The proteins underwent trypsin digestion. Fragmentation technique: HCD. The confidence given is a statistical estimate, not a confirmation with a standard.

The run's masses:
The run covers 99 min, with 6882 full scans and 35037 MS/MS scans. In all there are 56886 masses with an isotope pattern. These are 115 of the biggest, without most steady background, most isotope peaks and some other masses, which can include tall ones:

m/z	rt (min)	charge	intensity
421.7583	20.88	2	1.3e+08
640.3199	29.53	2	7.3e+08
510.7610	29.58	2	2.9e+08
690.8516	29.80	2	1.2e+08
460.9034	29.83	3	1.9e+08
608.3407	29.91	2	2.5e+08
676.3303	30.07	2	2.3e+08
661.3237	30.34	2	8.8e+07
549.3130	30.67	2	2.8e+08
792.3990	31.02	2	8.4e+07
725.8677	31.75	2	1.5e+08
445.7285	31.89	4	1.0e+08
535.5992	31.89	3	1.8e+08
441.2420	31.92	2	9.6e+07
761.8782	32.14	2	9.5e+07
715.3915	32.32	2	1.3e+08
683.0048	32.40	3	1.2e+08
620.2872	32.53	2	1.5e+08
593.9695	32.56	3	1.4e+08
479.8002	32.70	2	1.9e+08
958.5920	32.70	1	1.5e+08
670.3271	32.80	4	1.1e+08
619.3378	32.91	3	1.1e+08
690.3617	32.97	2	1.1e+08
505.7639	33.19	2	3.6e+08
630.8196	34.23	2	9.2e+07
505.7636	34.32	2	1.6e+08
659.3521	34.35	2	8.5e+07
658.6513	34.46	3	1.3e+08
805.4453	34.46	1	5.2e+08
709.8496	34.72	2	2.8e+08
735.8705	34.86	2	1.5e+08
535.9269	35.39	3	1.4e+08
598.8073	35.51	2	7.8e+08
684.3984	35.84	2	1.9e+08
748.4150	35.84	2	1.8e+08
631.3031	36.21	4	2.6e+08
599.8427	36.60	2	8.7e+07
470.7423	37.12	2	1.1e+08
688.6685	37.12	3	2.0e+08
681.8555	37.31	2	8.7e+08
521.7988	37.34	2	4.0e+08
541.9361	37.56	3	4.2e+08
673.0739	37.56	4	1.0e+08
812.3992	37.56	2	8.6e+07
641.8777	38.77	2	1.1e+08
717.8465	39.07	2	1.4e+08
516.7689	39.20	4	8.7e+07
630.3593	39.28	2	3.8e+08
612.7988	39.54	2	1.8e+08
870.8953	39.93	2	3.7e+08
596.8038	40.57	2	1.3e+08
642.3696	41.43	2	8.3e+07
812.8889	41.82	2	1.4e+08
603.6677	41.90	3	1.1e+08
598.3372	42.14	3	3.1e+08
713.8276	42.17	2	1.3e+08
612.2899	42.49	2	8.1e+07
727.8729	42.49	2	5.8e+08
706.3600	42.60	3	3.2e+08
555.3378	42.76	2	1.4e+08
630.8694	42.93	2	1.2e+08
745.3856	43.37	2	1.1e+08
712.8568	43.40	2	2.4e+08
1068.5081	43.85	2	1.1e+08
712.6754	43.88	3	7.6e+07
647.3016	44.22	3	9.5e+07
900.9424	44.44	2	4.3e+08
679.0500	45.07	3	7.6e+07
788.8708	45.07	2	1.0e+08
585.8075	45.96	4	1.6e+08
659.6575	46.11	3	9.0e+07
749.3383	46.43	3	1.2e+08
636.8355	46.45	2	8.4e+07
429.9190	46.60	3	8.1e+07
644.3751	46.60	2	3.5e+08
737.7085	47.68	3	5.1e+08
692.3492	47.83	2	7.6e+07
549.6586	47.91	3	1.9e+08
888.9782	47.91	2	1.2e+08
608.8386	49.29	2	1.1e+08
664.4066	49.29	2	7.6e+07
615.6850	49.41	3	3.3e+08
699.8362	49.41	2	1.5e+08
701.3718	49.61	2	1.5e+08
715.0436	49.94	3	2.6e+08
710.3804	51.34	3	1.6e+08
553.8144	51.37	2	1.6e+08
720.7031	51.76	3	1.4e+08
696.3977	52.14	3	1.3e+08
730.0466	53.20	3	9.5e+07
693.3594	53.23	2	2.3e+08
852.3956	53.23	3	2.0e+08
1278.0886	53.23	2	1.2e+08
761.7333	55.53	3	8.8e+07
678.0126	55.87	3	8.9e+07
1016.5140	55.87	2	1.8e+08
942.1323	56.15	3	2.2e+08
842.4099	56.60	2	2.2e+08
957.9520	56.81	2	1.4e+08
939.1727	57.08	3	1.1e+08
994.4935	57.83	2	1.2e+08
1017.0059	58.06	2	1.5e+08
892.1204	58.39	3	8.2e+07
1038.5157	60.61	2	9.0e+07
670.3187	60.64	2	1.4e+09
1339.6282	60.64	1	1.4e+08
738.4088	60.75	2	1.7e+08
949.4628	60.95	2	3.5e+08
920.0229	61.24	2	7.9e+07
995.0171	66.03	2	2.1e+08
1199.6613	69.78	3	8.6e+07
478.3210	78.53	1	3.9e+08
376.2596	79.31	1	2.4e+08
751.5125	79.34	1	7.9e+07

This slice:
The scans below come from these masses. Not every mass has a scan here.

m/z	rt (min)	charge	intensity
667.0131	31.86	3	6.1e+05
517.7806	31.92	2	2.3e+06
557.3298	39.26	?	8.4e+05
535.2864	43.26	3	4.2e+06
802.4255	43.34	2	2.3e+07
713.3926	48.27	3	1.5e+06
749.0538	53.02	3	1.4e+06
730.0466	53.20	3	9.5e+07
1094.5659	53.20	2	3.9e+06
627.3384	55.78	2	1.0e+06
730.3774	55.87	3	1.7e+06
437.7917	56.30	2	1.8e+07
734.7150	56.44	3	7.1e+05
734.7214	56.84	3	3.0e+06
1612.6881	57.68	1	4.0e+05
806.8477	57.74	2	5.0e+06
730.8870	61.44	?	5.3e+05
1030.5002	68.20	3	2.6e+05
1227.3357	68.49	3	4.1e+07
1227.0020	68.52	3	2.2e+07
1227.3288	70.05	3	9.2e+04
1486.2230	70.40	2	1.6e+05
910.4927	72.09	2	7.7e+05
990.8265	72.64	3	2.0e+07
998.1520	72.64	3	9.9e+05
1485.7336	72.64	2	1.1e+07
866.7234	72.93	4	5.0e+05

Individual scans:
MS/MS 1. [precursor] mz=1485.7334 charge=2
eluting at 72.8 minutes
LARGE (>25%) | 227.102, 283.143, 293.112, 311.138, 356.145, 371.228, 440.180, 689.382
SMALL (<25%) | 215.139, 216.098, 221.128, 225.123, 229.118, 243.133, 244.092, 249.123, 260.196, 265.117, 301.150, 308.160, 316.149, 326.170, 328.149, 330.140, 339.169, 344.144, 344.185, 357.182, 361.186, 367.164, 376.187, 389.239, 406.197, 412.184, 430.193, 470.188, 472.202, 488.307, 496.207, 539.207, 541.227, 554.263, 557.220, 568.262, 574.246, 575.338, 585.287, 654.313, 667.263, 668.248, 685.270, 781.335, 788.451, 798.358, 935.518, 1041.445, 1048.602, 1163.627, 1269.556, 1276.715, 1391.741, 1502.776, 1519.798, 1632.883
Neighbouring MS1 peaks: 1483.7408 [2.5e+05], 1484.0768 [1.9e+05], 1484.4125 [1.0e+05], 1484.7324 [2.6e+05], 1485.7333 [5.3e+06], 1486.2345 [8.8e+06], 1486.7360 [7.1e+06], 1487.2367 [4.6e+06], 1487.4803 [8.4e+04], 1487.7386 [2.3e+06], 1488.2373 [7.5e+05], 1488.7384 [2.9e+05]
Identified fragments: 215.139: internal-IT | 216.098: internal-SQ | 225.123: internal-EI-H2O | 227.102: internal-PE | 229.118: internal-DL | 243.133: internal-EI | 244.092: internal-EN | 260.196: y2 | 265.117: internal-YE-CO | 283.143: a2 | 293.112: internal-YE | 301.150: internal-VNS | 311.138: b2 | 316.149: internal-SVE | 328.149: internal-TPE | 330.140: internal-NSQ | 344.144: internal-DLD | 356.145: internal-PEE | 361.186: internal-FVN | 371.228: y3-H2O | 376.187: internal-DIF | 389.239: y3 | 406.197: internal-YEI | 412.184: a3 | 430.193: internal-NSVE | 440.180: b3 | 470.188: internal-PEEN | 472.202: internal-QDLD | 488.307: y4 | 557.220: internal-PEENS | 575.338: y5 | 654.313: b5 | 689.382: y6 | 788.451: y7 | 935.518: y8 | 1048.602: y9 | 1163.627: y10 | 1276.715: y11 | 1391.741: y12 | 1502.776: y13-NH3 | 1519.798: y13 | 1632.883: y14
Proposed peptide: FYEITPEENSQLQDLDIFVNSVEIK
How sure: 99%

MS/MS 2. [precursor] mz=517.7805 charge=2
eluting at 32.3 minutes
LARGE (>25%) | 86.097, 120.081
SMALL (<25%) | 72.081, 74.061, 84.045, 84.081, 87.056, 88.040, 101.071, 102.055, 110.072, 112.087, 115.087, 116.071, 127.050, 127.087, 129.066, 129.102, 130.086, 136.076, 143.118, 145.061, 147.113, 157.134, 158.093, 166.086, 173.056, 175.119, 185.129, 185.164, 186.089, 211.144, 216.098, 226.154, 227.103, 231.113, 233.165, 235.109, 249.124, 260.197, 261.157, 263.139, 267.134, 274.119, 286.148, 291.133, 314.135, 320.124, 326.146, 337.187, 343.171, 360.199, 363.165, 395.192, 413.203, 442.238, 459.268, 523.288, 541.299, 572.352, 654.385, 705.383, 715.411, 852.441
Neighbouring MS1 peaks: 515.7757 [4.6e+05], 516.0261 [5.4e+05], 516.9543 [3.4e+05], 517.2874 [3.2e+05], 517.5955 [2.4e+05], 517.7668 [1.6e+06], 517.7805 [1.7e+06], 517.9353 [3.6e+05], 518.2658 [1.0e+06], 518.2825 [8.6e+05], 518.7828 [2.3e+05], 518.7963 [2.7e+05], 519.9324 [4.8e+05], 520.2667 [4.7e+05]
Identified fragments: 72.081: imm. V | 74.061: imm. T | 84.045: imm. E-H2O | 84.081: imm. K-NH3 | 86.097: imm. L/I | 87.056: imm. N | 102.055: imm. E | 120.081: imm. F | 166.086: y1 | 216.098: internal-NT | 226.154: b2 | 227.103: internal-PE | 249.124: y2-H2O | 267.134: y2 | 314.135: internal-PES | 337.187: b3-H2O | 363.165: y3-H2O | 413.203: internal-PESV | 523.288: b5-H2O | 541.299: b5 | 654.385: b6 | 852.441: b8-NH3
Proposed peptide: KPESVLNTF
How sure: 90%

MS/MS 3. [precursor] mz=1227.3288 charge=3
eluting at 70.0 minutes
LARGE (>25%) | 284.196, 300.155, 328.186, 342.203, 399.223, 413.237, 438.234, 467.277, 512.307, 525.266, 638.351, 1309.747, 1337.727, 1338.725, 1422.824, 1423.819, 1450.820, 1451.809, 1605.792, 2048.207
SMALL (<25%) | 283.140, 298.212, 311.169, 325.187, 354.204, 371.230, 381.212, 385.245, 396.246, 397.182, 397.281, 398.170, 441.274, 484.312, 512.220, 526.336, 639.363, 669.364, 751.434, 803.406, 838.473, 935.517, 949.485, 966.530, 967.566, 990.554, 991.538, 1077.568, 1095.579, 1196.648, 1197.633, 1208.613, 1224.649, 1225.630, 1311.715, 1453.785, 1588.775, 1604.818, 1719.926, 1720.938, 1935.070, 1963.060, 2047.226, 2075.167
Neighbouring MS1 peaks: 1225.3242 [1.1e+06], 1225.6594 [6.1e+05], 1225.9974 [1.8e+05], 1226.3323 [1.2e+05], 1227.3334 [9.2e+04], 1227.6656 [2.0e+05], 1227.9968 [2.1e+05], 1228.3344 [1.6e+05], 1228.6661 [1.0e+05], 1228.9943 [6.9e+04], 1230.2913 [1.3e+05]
Identified fragments: 283.140: internal-PGQ | 298.212: internal-LAI | 300.155: internal-DLA | 311.169: y6-NH3++ | 328.186: b3 | 342.203: internal-LDL | 371.230: internal-ILSG | 381.212: y3 | 413.237: internal-LDLA | 438.234: y4 | 441.274: b4 | 484.312: a5 | 512.307: b5 | 525.266: y5 | 638.351: y6 | 751.434: y7 | 803.406: y15++ | 838.473: y8 | 949.485: y9-NH3 | 966.530: y9 | 1077.568: y10-NH3 | 1208.613: y11 | 1588.775: y15-NH3 | 1605.792: y15 | 2075.167: b19
Proposed peptide: VLDLAIPVNRPGQIQSFLLPGN[+0.9840]QNQQSILSGFSK
How sure: 35%
Other contenders: VLDLAIPVNRPGQIQSFLLPGNQ[+0.9840]NQQSILSGFSK (25%); VLDLAIPVNRPGQIQSFLLPGNQNQ[+0.9840]QSILSGFSK (10%); VLDLAIPVNRPGQIQSFLLPGNQN[+0.9840]QQSILSGFSK (10%)

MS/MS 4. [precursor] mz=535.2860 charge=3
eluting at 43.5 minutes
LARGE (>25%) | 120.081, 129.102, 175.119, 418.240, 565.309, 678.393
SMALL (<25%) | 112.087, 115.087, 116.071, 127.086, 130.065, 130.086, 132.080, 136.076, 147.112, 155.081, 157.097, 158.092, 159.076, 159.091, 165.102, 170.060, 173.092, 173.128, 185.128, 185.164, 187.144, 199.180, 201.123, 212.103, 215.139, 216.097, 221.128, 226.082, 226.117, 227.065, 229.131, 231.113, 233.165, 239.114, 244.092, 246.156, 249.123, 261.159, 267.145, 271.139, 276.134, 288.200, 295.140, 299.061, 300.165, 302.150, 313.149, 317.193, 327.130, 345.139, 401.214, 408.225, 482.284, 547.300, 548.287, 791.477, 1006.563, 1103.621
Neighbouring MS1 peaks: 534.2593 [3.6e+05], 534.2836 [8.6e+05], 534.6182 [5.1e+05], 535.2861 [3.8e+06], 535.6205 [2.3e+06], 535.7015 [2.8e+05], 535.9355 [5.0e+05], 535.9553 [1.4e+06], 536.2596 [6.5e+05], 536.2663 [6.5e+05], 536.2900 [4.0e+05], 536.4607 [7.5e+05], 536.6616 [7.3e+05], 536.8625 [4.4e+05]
Identified fragments: 112.087: imm. R-NH3 | 120.081: imm. F | 127.086: internal-PG-CO | 129.102: a2 | 155.081: internal-PG | 157.097: b2 | 158.092: y1-NH3 | 159.076: internal-GT | 173.092: internal-TA | 175.119: y1 | 187.144: internal-TI-CO | 212.103: internal-PGG | 215.139: internal-TI | 216.097: internal-GGT | 221.128: internal-FT-CO | 226.082: internal-NE-H2O | 229.131: y2-NH3 | 231.113: internal-FT-H2O | 233.165: internal-LF-CO | 244.092: internal-NE | 246.156: y2 | 249.123: internal-FT | 261.159: internal-LF | 271.139: b3 | 300.165: y3-NH3 | 313.149: internal-TPGG | 317.193: y3 | 327.130: internal-NET-H2O | 345.139: internal-NET | 401.214: y4-NH3 | 418.240: y4 | 547.300: y5-H2O | 548.287: y5-NH3 | 565.309: y5 | 678.393: y6 | 791.477: y7 | 1006.563: y10 | 1103.621: y11
Proposed peptide: GVNETPGGTILFTAAR
How sure: 99%

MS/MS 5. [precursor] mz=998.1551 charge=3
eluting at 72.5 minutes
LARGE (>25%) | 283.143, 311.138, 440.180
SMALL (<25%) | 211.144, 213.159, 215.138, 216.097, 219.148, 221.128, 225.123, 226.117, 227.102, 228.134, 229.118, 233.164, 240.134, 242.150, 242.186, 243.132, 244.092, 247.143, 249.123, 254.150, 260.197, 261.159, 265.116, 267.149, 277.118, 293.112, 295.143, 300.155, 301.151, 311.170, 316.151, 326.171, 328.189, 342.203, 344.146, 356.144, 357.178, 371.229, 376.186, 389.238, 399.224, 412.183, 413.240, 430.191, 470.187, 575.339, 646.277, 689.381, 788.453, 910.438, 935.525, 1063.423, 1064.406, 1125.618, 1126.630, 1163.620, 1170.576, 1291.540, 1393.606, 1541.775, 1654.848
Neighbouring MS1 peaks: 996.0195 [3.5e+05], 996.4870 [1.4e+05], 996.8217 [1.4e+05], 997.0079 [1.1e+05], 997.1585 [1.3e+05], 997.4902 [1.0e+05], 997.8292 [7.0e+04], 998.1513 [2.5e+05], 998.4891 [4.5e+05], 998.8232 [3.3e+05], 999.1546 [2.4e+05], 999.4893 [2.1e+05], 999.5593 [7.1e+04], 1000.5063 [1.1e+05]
Identified fragments: 215.138: internal-IT | 216.097: internal-SQ | 219.148: internal-FV-CO | 225.123: internal-EI-H2O | 227.102: internal-PE | 229.118: internal-LD | 233.164: internal-IF-CO | 242.150: internal-QL | 242.186: y2-H2O | 243.132: internal-EI | 244.092: internal-EN | 247.143: internal-FV | 260.197: y2 | 261.159: internal-IF | 265.116: internal-YE-CO | 283.143: a2 | 293.112: internal-YE | 301.151: internal-VNS | 311.138: b2 | 316.151: internal-SVE | 342.203: internal-LDI | 356.144: internal-PEE | 371.229: y3-H2O | 376.186: internal-DIF | 389.238: y3 | 412.183: a3 | 430.191: internal-NSVE | 440.180: b3 | 470.187: internal-PEEN | 575.339: y5 | 689.381: y6 | 788.453: y7 | 935.525: y8 | 1163.620: y10 | 1541.775: y13 | 1654.848: y14
Proposed peptide: FYEITPEENSQLQDLDIFVNSVEIK, carrying a sodium ion in place of a proton (+21.982 Da) at an undetermined site
How sure: 40%

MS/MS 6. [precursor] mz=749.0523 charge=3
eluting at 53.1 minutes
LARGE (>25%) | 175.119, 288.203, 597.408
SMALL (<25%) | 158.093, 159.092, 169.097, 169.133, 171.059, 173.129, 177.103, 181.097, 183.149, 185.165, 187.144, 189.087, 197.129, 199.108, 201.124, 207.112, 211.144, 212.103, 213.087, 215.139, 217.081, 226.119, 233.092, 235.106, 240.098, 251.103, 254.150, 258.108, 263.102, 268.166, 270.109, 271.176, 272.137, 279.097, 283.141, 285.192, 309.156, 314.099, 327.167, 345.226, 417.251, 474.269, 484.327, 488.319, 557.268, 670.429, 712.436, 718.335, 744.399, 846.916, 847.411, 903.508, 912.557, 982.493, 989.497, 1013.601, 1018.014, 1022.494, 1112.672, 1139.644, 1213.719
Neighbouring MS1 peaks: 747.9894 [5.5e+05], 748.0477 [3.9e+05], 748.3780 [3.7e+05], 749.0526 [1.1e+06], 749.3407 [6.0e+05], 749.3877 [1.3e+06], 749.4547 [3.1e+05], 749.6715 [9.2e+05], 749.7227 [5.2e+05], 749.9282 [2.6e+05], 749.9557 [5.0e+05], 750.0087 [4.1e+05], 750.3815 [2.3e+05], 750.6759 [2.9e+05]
Identified fragments: 158.093: y1-NH3 | 175.119: y1 | 183.149: a2 | 211.144: b2 | 226.119: internal-PAG | 271.176: y2-NH3 | 288.203: y2 | 327.167: internal-PAGT | 474.269: y3 | 718.335: y5 | 846.916: y13++ | 847.411: y13++ isotope | 982.493: y16++ | 1018.014: y17++
Proposed peptide: LPAGTIVYLVNRDDEDE[+57.0215]LR
How sure: 20%
Other contenders: LPAGTIVYLVNRDDE[+57.0215]DELR (10%); LPAGTIVYLVNRDDED[+57.0215]ELR (5%)

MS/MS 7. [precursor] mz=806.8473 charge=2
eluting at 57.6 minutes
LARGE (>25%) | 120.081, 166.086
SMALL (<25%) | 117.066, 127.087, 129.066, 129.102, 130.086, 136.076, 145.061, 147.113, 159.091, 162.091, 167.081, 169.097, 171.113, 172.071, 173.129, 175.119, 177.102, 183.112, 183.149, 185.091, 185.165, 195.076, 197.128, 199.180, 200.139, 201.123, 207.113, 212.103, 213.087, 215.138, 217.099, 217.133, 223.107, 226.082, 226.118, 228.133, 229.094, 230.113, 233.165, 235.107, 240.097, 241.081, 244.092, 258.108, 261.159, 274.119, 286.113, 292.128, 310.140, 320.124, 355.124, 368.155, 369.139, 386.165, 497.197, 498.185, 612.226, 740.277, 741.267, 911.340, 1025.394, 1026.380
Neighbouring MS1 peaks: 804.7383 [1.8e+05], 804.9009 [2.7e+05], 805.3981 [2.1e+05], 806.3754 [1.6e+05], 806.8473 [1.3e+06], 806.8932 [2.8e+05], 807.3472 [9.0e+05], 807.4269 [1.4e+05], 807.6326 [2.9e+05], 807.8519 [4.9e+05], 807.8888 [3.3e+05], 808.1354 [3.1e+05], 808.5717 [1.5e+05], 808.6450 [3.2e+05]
Identified fragments: 117.066: internal-SG-CO | 120.081: imm. F | 145.061: internal-SG | 166.086: y1 | 172.071: internal-GN | 200.139: internal-NI-CO | 207.113: internal-FS-CO | 217.099: internal-FS-H2O | 223.107: y2 | 226.082: internal-EN-H2O | 228.133: internal-NI | 229.094: internal-NN | 230.113: a2 | 233.165: internal-IF-CO | 235.107: internal-FS | 240.097: b2-H2O | 241.081: b2-NH3 | 244.092: internal-EN | 258.108: b2 | 261.159: internal-IF | 286.113: internal-GNN | 292.128: y3-H2O | 310.140: y3 | 368.155: b3-H2O | 369.139: b3-NH3 | 386.165: b3 | 497.197: b4-H2O | 498.185: b4-NH3 | 612.226: b5-NH3 | 740.277: b6-H2O | 741.267: b6-NH3 | 911.340: b8-H2O | 1025.394: b9-H2O | 1026.380: b9-NH3
Proposed peptide: QEQENEGNNIFSGF
How sure: 90%

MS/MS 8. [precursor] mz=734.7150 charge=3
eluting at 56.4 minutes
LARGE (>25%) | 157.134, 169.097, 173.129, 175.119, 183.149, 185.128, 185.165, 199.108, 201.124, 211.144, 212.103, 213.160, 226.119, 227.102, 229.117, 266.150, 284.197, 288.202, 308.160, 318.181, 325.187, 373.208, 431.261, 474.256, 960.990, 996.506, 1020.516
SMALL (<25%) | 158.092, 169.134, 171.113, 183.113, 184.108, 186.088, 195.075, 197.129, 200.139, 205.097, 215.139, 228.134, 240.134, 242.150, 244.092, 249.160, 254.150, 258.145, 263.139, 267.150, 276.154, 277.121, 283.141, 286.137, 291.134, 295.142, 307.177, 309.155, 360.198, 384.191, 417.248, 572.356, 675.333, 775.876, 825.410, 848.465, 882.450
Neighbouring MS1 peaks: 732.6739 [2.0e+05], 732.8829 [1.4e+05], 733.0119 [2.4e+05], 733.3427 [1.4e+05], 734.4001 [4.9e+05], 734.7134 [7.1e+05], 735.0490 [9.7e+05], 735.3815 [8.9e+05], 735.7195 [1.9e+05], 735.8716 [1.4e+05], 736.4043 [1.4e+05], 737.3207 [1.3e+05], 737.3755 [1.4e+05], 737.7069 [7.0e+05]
Identified fragments: 158.092: y1-NH3 | 175.119: y1 | 183.149: a2 | 211.144: b2 | 226.119: internal-PAG | 288.202: y2 | 431.261: y3 | 675.333: y5 | 775.876: y12++ | 825.410: y13++ | 960.990: y16++ | 996.506: y17++
Proposed peptide: LPAGTIVYLVNRDDEDE[+14.0157]LR
How sure: 20%
Other contenders: LPAGTIVYLVNRDDE[+14.0157]DELR (10%)

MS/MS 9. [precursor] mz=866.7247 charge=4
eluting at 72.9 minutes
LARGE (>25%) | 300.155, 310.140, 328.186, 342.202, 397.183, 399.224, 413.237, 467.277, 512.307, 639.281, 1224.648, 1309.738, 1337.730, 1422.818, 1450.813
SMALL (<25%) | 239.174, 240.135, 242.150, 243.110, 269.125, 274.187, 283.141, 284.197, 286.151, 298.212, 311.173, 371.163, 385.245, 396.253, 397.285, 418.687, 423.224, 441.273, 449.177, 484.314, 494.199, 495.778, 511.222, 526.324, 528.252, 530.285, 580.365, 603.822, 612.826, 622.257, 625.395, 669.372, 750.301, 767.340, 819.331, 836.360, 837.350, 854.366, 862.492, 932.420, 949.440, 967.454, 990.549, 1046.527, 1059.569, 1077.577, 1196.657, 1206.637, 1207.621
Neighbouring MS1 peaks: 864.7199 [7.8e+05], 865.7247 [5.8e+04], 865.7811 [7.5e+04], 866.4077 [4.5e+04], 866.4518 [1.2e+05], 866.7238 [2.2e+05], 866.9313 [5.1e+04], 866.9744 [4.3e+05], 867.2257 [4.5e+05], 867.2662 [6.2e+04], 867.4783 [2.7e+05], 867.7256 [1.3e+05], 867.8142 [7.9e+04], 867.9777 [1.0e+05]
Identified fragments: 310.140: y3 | 328.186: b3 | 423.224: y4 | 441.273: b4 | 484.314: a5 | 512.307: b5 | 625.395: b6
Proposed peptide: VLDLAIPVNRPGQIQSFLLPGNQNQQSILSGF
How sure: 60%

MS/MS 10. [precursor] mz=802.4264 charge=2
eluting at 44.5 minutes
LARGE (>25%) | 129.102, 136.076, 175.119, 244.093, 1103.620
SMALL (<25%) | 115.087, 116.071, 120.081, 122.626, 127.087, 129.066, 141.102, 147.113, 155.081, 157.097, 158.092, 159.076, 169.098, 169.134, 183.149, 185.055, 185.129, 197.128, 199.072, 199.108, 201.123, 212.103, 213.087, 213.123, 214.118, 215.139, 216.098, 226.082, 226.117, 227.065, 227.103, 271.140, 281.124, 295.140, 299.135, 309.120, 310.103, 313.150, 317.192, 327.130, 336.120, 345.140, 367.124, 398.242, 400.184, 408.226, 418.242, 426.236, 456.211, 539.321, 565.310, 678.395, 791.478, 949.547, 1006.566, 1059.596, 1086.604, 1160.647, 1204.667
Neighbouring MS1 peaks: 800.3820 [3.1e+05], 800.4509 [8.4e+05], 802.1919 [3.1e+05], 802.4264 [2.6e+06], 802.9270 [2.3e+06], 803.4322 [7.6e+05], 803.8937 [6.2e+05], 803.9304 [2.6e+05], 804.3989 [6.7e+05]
Same neutral mass as scan 4, at another charge. Shared peaks include scan 4's y1, y3, y4, y5, y6, y7, y10 and y11.
Identified fragments: 120.081: imm. F | 127.087: internal-PG-CO | 129.102: a2 | 155.081: internal-PG | 157.097: b2 | 158.092: y1-NH3 | 159.076: internal-GT | 175.119: y1 | 197.128: internal-TI-H2O | 199.108: internal-TP | 212.103: internal-PGG | 214.118: internal-VN | 215.139: internal-TI | 216.098: internal-GGT | 226.082: internal-NE-H2O | 244.093: internal-NE | 271.140: b3 | 313.150: internal-TPGG | 317.192: y3 | 327.130: internal-NET-H2O | 345.140: internal-NET | 400.184: b4 | 418.242: y4 | 426.236: internal-PGGTI | 539.321: internal-PGGTIL | 565.310: y5 | 678.395: y6 | 791.478: y7 | 949.547: y9 | 1006.566: y10 | 1086.604: y11-NH3 | 1103.620: y11 | 1204.667: y12
Proposed peptide: GVNETPGGTILFTAAR
How sure: 99%

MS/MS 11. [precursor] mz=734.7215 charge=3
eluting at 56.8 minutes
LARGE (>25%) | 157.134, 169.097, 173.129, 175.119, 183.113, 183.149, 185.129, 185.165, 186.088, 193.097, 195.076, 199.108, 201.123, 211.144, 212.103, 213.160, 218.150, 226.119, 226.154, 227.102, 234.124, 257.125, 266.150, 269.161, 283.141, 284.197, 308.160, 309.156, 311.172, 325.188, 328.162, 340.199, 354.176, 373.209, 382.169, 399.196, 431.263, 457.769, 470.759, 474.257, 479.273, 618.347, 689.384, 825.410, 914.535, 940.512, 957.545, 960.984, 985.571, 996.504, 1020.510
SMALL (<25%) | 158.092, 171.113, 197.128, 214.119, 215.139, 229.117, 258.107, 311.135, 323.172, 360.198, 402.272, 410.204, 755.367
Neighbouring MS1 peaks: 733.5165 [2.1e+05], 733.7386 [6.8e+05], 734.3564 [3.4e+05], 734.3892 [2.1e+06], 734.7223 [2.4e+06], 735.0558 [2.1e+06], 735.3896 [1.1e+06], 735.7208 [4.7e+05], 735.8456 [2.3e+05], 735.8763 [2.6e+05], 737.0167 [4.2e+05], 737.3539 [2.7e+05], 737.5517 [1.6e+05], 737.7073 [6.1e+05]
Identified fragments: 158.092: y1-NH3 | 175.119: y1 | 183.149: a2 | 211.144: b2 | 431.263: y3 | 825.410: y13++ | 960.984: y16++ | 996.504: y17++
Proposed peptide: LPAGTIVYLVNRDDEDE[+14.0157]LR
How sure: 35%

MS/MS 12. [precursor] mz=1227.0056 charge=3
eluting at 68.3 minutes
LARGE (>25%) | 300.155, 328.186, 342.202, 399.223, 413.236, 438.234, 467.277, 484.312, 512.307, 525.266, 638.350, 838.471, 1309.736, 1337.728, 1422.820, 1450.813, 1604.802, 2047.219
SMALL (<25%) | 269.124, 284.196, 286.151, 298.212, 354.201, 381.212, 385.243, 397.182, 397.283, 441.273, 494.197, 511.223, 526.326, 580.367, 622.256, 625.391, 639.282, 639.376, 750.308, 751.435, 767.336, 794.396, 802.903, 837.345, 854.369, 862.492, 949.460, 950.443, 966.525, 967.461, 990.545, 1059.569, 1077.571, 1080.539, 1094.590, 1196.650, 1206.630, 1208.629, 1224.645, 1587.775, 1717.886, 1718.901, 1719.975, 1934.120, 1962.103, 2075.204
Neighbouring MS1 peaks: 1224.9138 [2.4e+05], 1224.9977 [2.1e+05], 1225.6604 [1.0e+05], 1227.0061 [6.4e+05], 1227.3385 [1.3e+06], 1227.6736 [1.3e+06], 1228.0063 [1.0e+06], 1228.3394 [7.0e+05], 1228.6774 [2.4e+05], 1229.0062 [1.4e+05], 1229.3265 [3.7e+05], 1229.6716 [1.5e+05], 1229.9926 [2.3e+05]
Identified fragments: 269.124: internal-PGN | 298.212: internal-LAI | 300.155: internal-DLA | 328.186: b3 | 342.202: internal-LDL | 381.212: y3 | 397.182: internal-PGNQ | 413.236: internal-LDLA | 438.234: y4 | 441.273: b4 | 484.312: a5 | 511.223: internal-PGNQN | 512.307: b5 | 525.266: y5 | 625.391: b6 | 638.350: y6 | 639.282: internal-PGNQNQ | 751.435: y7 | 794.396: y15-NH3++ | 802.903: y15++ | 838.471: y8 | 966.525: y9 | 1094.590: y10 | 1208.629: y11 | 1587.775: y15-NH3 | 1604.802: y15 | 1717.886: y16 | 1718.901: y16 isotope | 1934.120: a18 | 1962.103: b18 | 2075.204: b19
Proposed peptide: VLDLAIPVNRPGQIQSFLLPGNQNQQSILSGFSK
How sure: 90%

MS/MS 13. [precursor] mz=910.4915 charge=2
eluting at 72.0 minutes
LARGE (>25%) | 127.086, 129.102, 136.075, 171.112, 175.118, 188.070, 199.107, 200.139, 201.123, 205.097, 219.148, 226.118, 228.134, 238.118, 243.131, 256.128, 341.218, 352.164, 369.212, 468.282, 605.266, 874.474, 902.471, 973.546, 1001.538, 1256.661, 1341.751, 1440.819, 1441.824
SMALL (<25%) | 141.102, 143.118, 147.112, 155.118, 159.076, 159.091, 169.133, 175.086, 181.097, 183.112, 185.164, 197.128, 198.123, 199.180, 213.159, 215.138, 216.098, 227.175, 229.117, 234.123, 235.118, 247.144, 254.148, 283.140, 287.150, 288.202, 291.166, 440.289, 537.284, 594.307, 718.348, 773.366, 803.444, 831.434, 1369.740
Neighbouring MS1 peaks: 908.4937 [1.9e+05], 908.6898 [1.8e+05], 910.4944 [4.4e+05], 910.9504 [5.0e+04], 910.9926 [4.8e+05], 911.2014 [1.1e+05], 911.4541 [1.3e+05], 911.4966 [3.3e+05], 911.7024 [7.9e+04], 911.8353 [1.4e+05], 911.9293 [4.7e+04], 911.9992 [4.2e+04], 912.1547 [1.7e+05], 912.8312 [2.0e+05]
Identified fragments: 159.091: imm. W | 205.097: y1 | 238.118: internal-PTG-H2O | 256.128: internal-PTG | 287.150: b2-NH3 | 352.164: y2 | 369.212: internal-AVPT | 468.282: internal-PTGIV | 605.266: b5 | 718.348: b6 | 803.444: a7 | 831.434: b7 | 874.474: a8 | 902.471: b8 | 973.546: a9 | 1001.538: b9 | 1256.661: b12 | 1341.751: a13 | 1369.740: b13
Proposed peptide: FREGDIIAVPTGIVFW
How sure: 99%

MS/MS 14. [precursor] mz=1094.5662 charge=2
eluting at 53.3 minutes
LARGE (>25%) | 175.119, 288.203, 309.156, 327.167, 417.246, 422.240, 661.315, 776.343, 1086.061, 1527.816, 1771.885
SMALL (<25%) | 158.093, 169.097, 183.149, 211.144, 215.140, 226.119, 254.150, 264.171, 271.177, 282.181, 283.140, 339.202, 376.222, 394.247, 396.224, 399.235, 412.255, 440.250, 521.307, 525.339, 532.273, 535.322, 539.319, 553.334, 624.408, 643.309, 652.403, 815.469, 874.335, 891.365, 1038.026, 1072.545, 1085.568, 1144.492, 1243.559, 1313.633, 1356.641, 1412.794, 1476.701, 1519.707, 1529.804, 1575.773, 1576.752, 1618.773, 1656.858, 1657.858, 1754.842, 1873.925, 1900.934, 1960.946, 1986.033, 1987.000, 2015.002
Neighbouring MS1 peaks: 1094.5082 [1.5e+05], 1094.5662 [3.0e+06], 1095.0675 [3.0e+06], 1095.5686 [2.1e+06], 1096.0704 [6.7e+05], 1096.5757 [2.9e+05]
Identified fragments: 158.093: y1-NH3 | 169.097: internal-PA | 175.119: y1 | 183.149: a2 | 211.144: b2 | 215.140: internal-TI | 226.119: internal-PAG | 264.171: b3-H2O | 271.177: y2-NH3 | 282.181: b3 | 288.203: y2 | 327.167: internal-PAGT | 339.202: b4 | 376.222: internal-IVY | 399.235: y3-H2O | 412.255: a5 | 417.246: y3 | 422.240: b5-H2O | 440.250: b5 | 525.339: a6 | 532.273: y4 | 535.322: b6-H2O | 539.319: internal-PAGTIV | 553.334: b6 | 624.408: a7 | 643.309: y5-H2O | 652.403: b7 | 661.315: y5 | 776.343: y6 | 815.469: b8 | 874.335: y7-NH3 | 891.365: y7 | 1038.026: y18++ | 1085.568: p-H2O++ | 1086.061: p-NH3++ | 1144.492: y9-NH3 | 1243.559: y10-NH3 | 1356.641: y11-NH3 | 1412.794: b13 | 1519.707: y12-NH3 | 1527.816: b14 | 1618.773: y13-NH3 | 1656.858: b15 | 1657.858: b15 isotope | 1771.885: b16 | 1900.934: b17 | 1960.946: y17-NH3
Proposed peptide: LPAGTIVYLVNRDDEDELR
How sure: 99%

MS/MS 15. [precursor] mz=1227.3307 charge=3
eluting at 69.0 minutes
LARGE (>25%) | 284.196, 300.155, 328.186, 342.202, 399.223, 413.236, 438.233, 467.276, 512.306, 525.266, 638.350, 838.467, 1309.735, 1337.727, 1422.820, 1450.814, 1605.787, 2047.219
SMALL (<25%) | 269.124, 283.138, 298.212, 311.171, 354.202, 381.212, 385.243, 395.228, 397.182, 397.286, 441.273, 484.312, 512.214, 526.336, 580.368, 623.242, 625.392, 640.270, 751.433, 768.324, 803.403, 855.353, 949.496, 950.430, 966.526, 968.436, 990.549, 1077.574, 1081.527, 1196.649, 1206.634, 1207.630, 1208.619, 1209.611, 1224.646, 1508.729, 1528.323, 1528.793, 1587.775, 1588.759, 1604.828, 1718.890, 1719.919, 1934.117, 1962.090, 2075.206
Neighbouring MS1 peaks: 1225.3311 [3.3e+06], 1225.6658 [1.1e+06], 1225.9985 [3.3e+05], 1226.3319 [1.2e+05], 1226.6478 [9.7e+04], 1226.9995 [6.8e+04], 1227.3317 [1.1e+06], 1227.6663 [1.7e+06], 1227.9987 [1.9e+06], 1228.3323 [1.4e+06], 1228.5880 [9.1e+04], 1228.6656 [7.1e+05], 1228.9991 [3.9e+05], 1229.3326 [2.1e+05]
Compared with scan 12, the neutral mass is about 0.98 Da heavier. Shared peaks include scan 12's b19, y3, y4, y5, y6, y7, y8 and y9. Shifted by that mass, divided by the ion's charge: scan 12's y11 to 1209.611, y15 to 1605.787, y15++ to 803.403, y16 to 1718.890.
Identified fragments: 269.124: internal-PGN | 283.138: internal-PGQ | 298.212: internal-LAI | 300.155: internal-DLA | 311.171: y6-NH3++ | 328.186: b3 | 342.202: internal-LDL | 381.212: y3 | 397.182: internal-PGNQ | 438.233: y4 | 441.273: b4 | 467.276: internal-PVNR | 484.312: a5 | 512.306: b5 | 525.266: y5 | 625.392: b6 | 638.350: y6 | 640.270: internal-PGNQN[+0.9840]Q | 751.433: y7 | 803.403: y15++ | 838.467: y8 | 949.496: y9-NH3 | 966.526: y9 | 1209.611: y11 | 1508.729: y14 | 1587.775: y15-H2O | 1588.759: y15-NH3 | 1605.787: y15 | 1718.890: y16 | 1934.117: a18 | 1962.090: b18 | 2075.206: b19
Proposed peptide: VLDLAIPVNRPGQIQSFLLPGNQN[+0.9840]QQSILSGFSK
How sure: 50%
Other contenders: VLDLAIPVNRPGQIQSFLLPGNQNQ[+0.9840]QSILSGFSK (20%); VLDLAIPVNRPGQIQSFLLPGN[+0.9840]QNQQSILSGFSK (10%); VLDLAIPVNRPGQIQSFLLPGNQ[+0.9840]NQQSILSGFSK (5%)

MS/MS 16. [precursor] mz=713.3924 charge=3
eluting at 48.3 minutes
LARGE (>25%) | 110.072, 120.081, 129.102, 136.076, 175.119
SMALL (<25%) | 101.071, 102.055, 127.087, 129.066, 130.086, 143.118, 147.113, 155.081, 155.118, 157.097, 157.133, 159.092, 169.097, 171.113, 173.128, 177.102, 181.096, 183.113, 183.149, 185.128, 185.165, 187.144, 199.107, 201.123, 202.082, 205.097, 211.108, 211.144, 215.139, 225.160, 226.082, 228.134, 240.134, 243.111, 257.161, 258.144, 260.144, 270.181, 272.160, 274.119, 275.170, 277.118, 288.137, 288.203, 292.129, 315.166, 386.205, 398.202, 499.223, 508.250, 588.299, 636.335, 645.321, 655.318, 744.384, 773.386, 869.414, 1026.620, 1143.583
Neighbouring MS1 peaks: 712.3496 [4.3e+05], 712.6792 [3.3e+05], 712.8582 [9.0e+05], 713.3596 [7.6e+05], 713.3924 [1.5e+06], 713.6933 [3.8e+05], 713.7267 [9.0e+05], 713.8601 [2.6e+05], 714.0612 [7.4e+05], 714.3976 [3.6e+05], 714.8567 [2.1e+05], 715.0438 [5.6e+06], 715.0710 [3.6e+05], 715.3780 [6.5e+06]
Identified fragments: 101.071: imm. Q | 110.072: imm. H | 120.081: imm. F | 129.102: a2 | 130.086: y1-NH3 | 147.113: y1 | 157.097: b2 | 257.161: y2-H2O | 258.144: y2-NH3 | 270.181: b3 | 272.160: internal-SIA | 275.170: y2 | 315.166: internal-NSI | 386.205: internal-NSIA | 508.250: internal-PTTAH | 636.335: y5 | 655.318: internal-PTTAHF | 773.386: y6 | 1143.583: y10
Proposed peptide: VGLVQNSIALPTTAHFVDQK
How sure: 90%
Probably mixed in: FGSLFEVGPSQEK (2+, m/z 712.86): 205.097: b2 | 292.129: b3 | 588.299: y5 | 645.321: y6 | 744.384: y7

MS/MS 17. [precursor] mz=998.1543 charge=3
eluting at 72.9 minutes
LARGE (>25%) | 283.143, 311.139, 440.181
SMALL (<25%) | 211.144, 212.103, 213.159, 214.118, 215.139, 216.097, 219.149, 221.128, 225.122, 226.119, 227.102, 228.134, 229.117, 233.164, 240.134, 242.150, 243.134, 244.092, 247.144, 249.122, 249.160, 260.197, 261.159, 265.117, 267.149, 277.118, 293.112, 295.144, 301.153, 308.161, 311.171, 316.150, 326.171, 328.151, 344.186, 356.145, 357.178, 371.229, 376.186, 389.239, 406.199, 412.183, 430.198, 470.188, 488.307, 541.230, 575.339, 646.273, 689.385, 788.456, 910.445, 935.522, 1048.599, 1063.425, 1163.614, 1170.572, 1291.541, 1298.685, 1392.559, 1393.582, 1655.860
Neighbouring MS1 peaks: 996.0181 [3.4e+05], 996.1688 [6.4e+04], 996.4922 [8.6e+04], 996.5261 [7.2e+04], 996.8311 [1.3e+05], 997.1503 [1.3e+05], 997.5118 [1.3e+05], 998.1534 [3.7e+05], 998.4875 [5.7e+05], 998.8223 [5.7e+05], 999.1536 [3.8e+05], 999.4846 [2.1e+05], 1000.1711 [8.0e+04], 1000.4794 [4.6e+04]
Identified fragments: 214.118: internal-VN | 215.139: internal-IT | 216.097: internal-SQ | 219.149: internal-FV-CO | 225.122: internal-EI-H2O | 227.102: internal-PE | 229.117: internal-DL | 233.164: internal-IF-CO | 242.150: internal-QL | 243.134: internal-EI | 244.092: internal-EN | 247.144: internal-FV | 260.197: y2 | 261.159: internal-IF | 265.117: internal-YE-CO | 283.143: a2 | 293.112: internal-YE | 301.153: internal-VNS | 311.139: b2 | 316.150: internal-SVE | 328.151: internal-TPE | 356.145: internal-PEE | 357.178: internal-LQD | 371.229: y3-H2O | 389.239: y3 | 406.199: internal-YEI | 412.183: a3 | 440.181: b3 | 470.188: internal-PEEN | 488.307: y4 | 575.339: y5 | 689.385: y6 | 788.456: y7 | 935.522: y8 | 1048.599: y9 | 1298.685: y11
Proposed peptide: FYEITPEENSQLQDLDIFVNSVEIK plus a sodium ion in place of a proton (+21.982 Da), site not determined
How sure: 40%

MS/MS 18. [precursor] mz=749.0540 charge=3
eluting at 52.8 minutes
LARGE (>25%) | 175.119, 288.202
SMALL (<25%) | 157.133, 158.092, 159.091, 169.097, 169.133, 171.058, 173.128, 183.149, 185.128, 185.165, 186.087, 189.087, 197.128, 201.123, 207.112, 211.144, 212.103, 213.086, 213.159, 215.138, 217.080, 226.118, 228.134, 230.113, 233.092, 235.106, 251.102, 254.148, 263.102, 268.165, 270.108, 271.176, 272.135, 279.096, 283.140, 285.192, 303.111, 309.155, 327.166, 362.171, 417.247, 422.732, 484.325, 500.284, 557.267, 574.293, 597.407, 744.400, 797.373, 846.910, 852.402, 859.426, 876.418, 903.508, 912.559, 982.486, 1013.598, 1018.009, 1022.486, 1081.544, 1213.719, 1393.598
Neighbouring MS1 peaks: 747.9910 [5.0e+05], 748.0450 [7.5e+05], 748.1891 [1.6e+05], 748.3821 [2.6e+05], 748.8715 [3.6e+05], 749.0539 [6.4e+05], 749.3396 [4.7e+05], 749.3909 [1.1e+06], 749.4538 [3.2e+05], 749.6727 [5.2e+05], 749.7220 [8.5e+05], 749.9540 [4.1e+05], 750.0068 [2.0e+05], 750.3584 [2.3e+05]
Identified fragments: 158.092: y1-NH3 | 175.119: y1 | 183.149: a2 | 211.144: b2 | 212.103: internal-AGT-H2O | 226.118: internal-PAG | 230.113: internal-AGT | 271.176: y2-NH3 | 288.202: y2 | 327.166: internal-PAGT | 417.247: y3 | 797.373: y12++ | 846.910: y13++ | 982.486: y16++ | 1018.009: y17++
Proposed peptide: LPAGTIVYLVNRDDE[+57.0215]DELR
How sure: 10%
Other contenders: LPAGTIVYLVNRD[+57.0215]DEDELR (10%); LPAGTIVYLVNRDD[+57.0215]EDELR (10%); LPAGTIVYLVNRDDED[+57.0215]ELR (10%)

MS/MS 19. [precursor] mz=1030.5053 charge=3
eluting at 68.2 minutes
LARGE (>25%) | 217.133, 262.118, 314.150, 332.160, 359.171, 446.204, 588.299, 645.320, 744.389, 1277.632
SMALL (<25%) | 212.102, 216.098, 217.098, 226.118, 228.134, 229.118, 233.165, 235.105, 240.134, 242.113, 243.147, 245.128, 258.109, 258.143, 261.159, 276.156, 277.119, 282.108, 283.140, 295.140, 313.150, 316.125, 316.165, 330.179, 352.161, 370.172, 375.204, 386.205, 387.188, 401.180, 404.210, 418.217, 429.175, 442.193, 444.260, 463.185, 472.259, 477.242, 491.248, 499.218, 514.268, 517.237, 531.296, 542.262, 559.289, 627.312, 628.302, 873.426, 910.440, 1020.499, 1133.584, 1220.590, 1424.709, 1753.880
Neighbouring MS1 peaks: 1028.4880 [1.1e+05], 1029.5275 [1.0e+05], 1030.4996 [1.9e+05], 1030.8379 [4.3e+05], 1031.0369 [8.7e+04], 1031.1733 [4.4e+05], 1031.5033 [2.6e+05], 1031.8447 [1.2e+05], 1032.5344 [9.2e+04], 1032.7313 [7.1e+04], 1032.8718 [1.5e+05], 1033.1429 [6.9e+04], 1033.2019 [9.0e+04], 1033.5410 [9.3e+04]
Identified fragments: 212.102: internal-NP | 216.098: internal-SQ | 217.133: internal-PF-CO | 228.134: internal-NI | 229.118: internal-EV | 233.165: internal-IF-CO | 242.113: internal-GPS | 243.147: internal-NK | 245.128: internal-PF | 258.109: internal-QE | 258.143: y2-H2O | 261.159: internal-IF | 262.118: internal-FN | 276.156: y2 | 277.119: internal-FE | 283.140: internal-NPA | 295.140: internal-PSQ-H2O | 313.150: internal-PSQ | 314.150: b3-H2O | 316.125: internal-SNN | 316.165: internal-PAF | 330.179: internal-SNK | 332.160: b3 | 359.171: internal-PFN | 370.172: internal-GPSQ | 375.204: internal-FNI | 386.205: y3-H2O | 387.188: y3-NH3 | 404.210: y3 | 429.175: b4-NH3 | 442.193: internal-PSQE | 446.204: b4 | 472.259: internal-PFNI | 491.248: y4 | 517.237: internal-PAFSN | 531.296: a5 | 542.262: b5-NH3 | 559.289: b5 | 588.299: y5 | 627.312: y6-H2O | 628.302: y6-NH3 | 645.320: y6 | 744.389: y7 | 873.426: y8 | 1020.499: y9 | 1133.584: y10 | 1277.632: y12 | 1424.709: y13 | 1753.880: y16
Proposed peptide: SPFNIFSNNPAFSNKFGSLFEVGPSQEK
How sure: 99%

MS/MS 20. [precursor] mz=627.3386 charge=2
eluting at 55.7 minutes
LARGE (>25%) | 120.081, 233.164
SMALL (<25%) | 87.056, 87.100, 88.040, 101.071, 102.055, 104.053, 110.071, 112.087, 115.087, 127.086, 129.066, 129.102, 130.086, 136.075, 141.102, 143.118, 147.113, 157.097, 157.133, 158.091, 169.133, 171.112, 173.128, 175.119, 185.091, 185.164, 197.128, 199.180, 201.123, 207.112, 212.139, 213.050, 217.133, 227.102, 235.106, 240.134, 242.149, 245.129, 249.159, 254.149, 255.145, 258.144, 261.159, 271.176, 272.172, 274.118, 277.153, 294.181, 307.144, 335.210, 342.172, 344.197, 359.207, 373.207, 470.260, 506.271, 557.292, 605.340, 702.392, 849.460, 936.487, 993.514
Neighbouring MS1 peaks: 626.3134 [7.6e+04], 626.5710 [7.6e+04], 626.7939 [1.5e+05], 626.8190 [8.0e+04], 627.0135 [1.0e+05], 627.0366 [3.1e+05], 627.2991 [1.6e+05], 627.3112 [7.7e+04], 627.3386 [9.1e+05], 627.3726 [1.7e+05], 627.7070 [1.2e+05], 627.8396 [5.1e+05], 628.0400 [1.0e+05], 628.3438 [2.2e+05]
Identified fragments: 112.087: imm. R-NH3 | 120.081: imm. F | 143.118: internal-IG-CO | 157.097: internal-SP-CO | 158.091: y1-NH3 | 169.133: internal-PV-CO | 171.112: internal-IG | 175.119: y1 | 185.091: internal-SP | 197.128: internal-PV | 207.112: internal-SF-CO | 217.133: internal-FP-CO | 233.164: a2 | 235.106: internal-SF | 240.134: internal-IGS-H2O | 245.129: internal-FP | 255.145: y2-NH3 | 258.144: internal-IGS | 261.159: b2 | 272.172: y2 | 344.197: internal-FPV | 359.207: y3 | 506.271: y4 | 605.340: y5 | 702.392: y6 | 849.460: y7 | 936.487: y8 | 993.514: y9
Proposed peptide: FIGSFPVFSPR
How sure: 99%

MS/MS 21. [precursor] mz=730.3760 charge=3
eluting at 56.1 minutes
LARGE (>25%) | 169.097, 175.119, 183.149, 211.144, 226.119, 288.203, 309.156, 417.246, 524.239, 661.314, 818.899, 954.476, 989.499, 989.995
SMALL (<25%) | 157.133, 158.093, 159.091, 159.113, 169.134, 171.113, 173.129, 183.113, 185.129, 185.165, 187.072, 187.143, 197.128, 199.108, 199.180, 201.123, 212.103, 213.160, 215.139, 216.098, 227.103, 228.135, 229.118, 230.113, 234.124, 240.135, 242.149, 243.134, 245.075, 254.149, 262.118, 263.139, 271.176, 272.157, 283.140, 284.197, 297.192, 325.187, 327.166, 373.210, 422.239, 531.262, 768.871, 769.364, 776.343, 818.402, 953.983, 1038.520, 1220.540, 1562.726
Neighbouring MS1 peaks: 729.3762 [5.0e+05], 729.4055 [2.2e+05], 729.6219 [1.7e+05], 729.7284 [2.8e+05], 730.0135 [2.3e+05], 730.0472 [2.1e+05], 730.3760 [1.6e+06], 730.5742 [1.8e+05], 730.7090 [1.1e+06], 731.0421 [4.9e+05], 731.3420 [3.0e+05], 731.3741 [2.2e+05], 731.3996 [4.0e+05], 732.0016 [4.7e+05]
Against scan 14, the neutral mass is about 0.99 Da heavier. Recurring here: that scan's b2, y1, y2, y3, y5 and y6. Moved by the same mass, divided by the ion's charge: that scan's y18++ to 1038.520.
Identified fragments: 158.093: y1-NH3 | 169.097: internal-PA | 175.119: y1 | 183.149: a2 | 185.165: internal-IV-CO | 187.143: internal-TI-CO | 197.128: internal-TI-H2O | 211.144: b2 | 212.103: internal-AGT-H2O | 213.160: internal-IV | 215.139: internal-TI | 226.119: internal-PAG | 230.113: internal-AGT | 243.134: internal-EL | 263.139: internal-VY | 271.176: y2-NH3 | 288.203: y2 | 327.166: internal-PAGT | 417.246: y3 | 422.239: b5-H2O | 524.239: y8++ | 661.314: y5 | 769.364: y12++ | 776.343: y6 | 818.899: y13++ | 954.476: y16++ | 989.995: y17++ | 1038.520: y18++
Proposed peptide: LPAGTIVYLVN[+0.9840]RDDEDELR
How sure: 95%

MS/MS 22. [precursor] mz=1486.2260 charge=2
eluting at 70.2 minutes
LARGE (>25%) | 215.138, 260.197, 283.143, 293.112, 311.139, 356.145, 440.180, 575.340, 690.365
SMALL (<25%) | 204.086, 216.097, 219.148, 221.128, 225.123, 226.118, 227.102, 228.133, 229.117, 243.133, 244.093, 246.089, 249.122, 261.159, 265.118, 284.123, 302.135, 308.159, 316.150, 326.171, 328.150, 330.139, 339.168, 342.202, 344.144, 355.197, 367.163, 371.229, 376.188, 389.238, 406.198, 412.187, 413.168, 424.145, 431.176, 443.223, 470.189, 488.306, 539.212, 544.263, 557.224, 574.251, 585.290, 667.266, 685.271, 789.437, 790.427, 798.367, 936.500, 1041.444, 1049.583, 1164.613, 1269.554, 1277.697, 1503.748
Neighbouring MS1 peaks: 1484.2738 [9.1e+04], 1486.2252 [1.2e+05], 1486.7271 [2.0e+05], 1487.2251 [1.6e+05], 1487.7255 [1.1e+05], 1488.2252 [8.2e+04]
Relative to scan 1, this peptide measures about 0.99 Da heavier. The peaks in common include that scan's b2, b3, y2, y3, y4 and y5. Shifted by that mass: scan 1's y6 to 690.365, y7 to 789.437, y8 to 936.500, y9 to 1049.583, y10 to 1164.613.
Identified fragments: 215.138: internal-IT | 216.097: internal-SQ | 225.123: internal-EI-H2O | 227.102: internal-PE | 229.117: internal-DL | 243.133: internal-EI | 244.093: internal-EN | 260.197: y2 | 261.159: internal-IF | 265.118: internal-YE-CO | 283.143: a2 | 284.123: internal-VN[+0.9840]S-H2O | 293.112: internal-YE | 302.135: internal-VN[+0.9840]S | 311.139: b2 | 316.150: internal-SVE | 328.150: internal-TPE | 330.139: internal-NSQ | 342.202: internal-LDI | 344.144: internal-DLD | 356.145: internal-PEE | 371.229: y3-H2O | 376.188: internal-DIF | 389.238: y3 | 406.198: internal-YEI | 412.187: a3 | 431.176: internal-N[+0.9840]SVE | 440.180: b3 | 443.223: internal-NSQL | 470.189: internal-PEEN | 488.306: y4 | 575.340: y5 | 690.365: y6 | 789.437: y7 | 936.500: y8 | 1049.583: y9 | 1164.613: y10 | 1277.697: y11 | 1503.748: y13-NH3
Proposed peptide: FYEITPEENSQLQDLDIFVN[+0.9840]SVEIK
How sure: 99%

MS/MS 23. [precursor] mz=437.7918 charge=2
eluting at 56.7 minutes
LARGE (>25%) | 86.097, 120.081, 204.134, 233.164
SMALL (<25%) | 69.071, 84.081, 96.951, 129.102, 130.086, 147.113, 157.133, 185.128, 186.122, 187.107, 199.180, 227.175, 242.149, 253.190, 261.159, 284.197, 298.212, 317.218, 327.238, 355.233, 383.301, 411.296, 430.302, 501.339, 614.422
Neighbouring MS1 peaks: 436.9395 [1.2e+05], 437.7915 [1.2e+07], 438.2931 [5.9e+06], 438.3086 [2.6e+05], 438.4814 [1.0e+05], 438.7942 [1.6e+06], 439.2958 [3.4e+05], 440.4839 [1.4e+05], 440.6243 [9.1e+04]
Identified fragments: 84.081: imm. K-NH3 | 86.097: imm. L/I | 120.081: imm. F | 129.102: y1-H2O | 130.086: y1-NH3 | 147.113: y1 | 157.133: internal-LA-CO | 185.128: internal-LA | 186.122: y2-H2O | 187.107: y2-NH3 | 199.180: internal-IL-CO | 204.134: y2 | 227.175: internal-IL | 233.164: a2 | 261.159: b2 | 284.197: internal-LLG | 298.212: internal-ILA | 317.218: y3 | 355.233: internal-ALLG | 411.296: internal-ILAL | 430.302: y4 | 501.339: y5 | 614.422: y6
Proposed peptide: FILALLGK
How sure: 99%

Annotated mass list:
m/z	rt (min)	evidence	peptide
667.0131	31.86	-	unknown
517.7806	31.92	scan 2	KPESVLNTF
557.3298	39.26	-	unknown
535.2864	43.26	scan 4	GVNETPGGTILFTAAR
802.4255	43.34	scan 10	GVNETPGGTILFTAAR
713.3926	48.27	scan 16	VGLVQNSIALPTTAHFVDQK
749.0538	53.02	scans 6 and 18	LPAGTIVYLVNRDDEDE[+57.0215]LR (only a guess)
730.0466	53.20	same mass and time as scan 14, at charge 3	LPAGTIVYLVNRDDEDELR
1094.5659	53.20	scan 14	LPAGTIVYLVNRDDEDELR
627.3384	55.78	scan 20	FIGSFPVFSPR
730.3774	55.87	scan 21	LPAGTIVYLVN[+0.9840]RDDEDELR
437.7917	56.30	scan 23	FILALLGK
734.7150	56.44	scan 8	LPAGTIVYLVNRDDEDE[+14.0157]LR (only a guess)
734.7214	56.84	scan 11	LPAGTIVYLVNRDDEDE[+14.0157]LR (only a guess)
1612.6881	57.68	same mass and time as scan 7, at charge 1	QEQENEGNNIFSGF
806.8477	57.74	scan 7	QEQENEGNNIFSGF
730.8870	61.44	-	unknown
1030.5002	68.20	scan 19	SPFNIFSNNPAFSNKFGSLFEVGPSQEK
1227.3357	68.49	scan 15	VLDLAIPVNRPGQIQSFLLPGNQN[+0.9840]QQSILSGFSK (site uncertain)
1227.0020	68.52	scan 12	VLDLAIPVNRPGQIQSFLLPGNQNQQSILSGFSK
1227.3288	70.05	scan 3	VLDLAIPVNRPGQIQSFLLPGN[+0.9840]QNQQSILSGFSK (site uncertain)
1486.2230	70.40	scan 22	FYEITPEENSQLQDLDIFVN[+0.9840]SVEIK
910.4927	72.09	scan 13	FREGDIIAVPTGIVFW
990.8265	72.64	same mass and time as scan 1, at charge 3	FYEITPEENSQLQDLDIFVNSVEIK
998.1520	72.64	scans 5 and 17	FYEITPEENSQLQDLDIFVNSVEIK with a sodium ion in place of a proton (+21.982 Da); the site is not settled (only a guess)
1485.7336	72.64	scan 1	FYEITPEENSQLQDLDIFVNSVEIK
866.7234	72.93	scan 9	VLDLAIPVNRPGQIQSFLLPGNQNQQSILSGF (uncertain)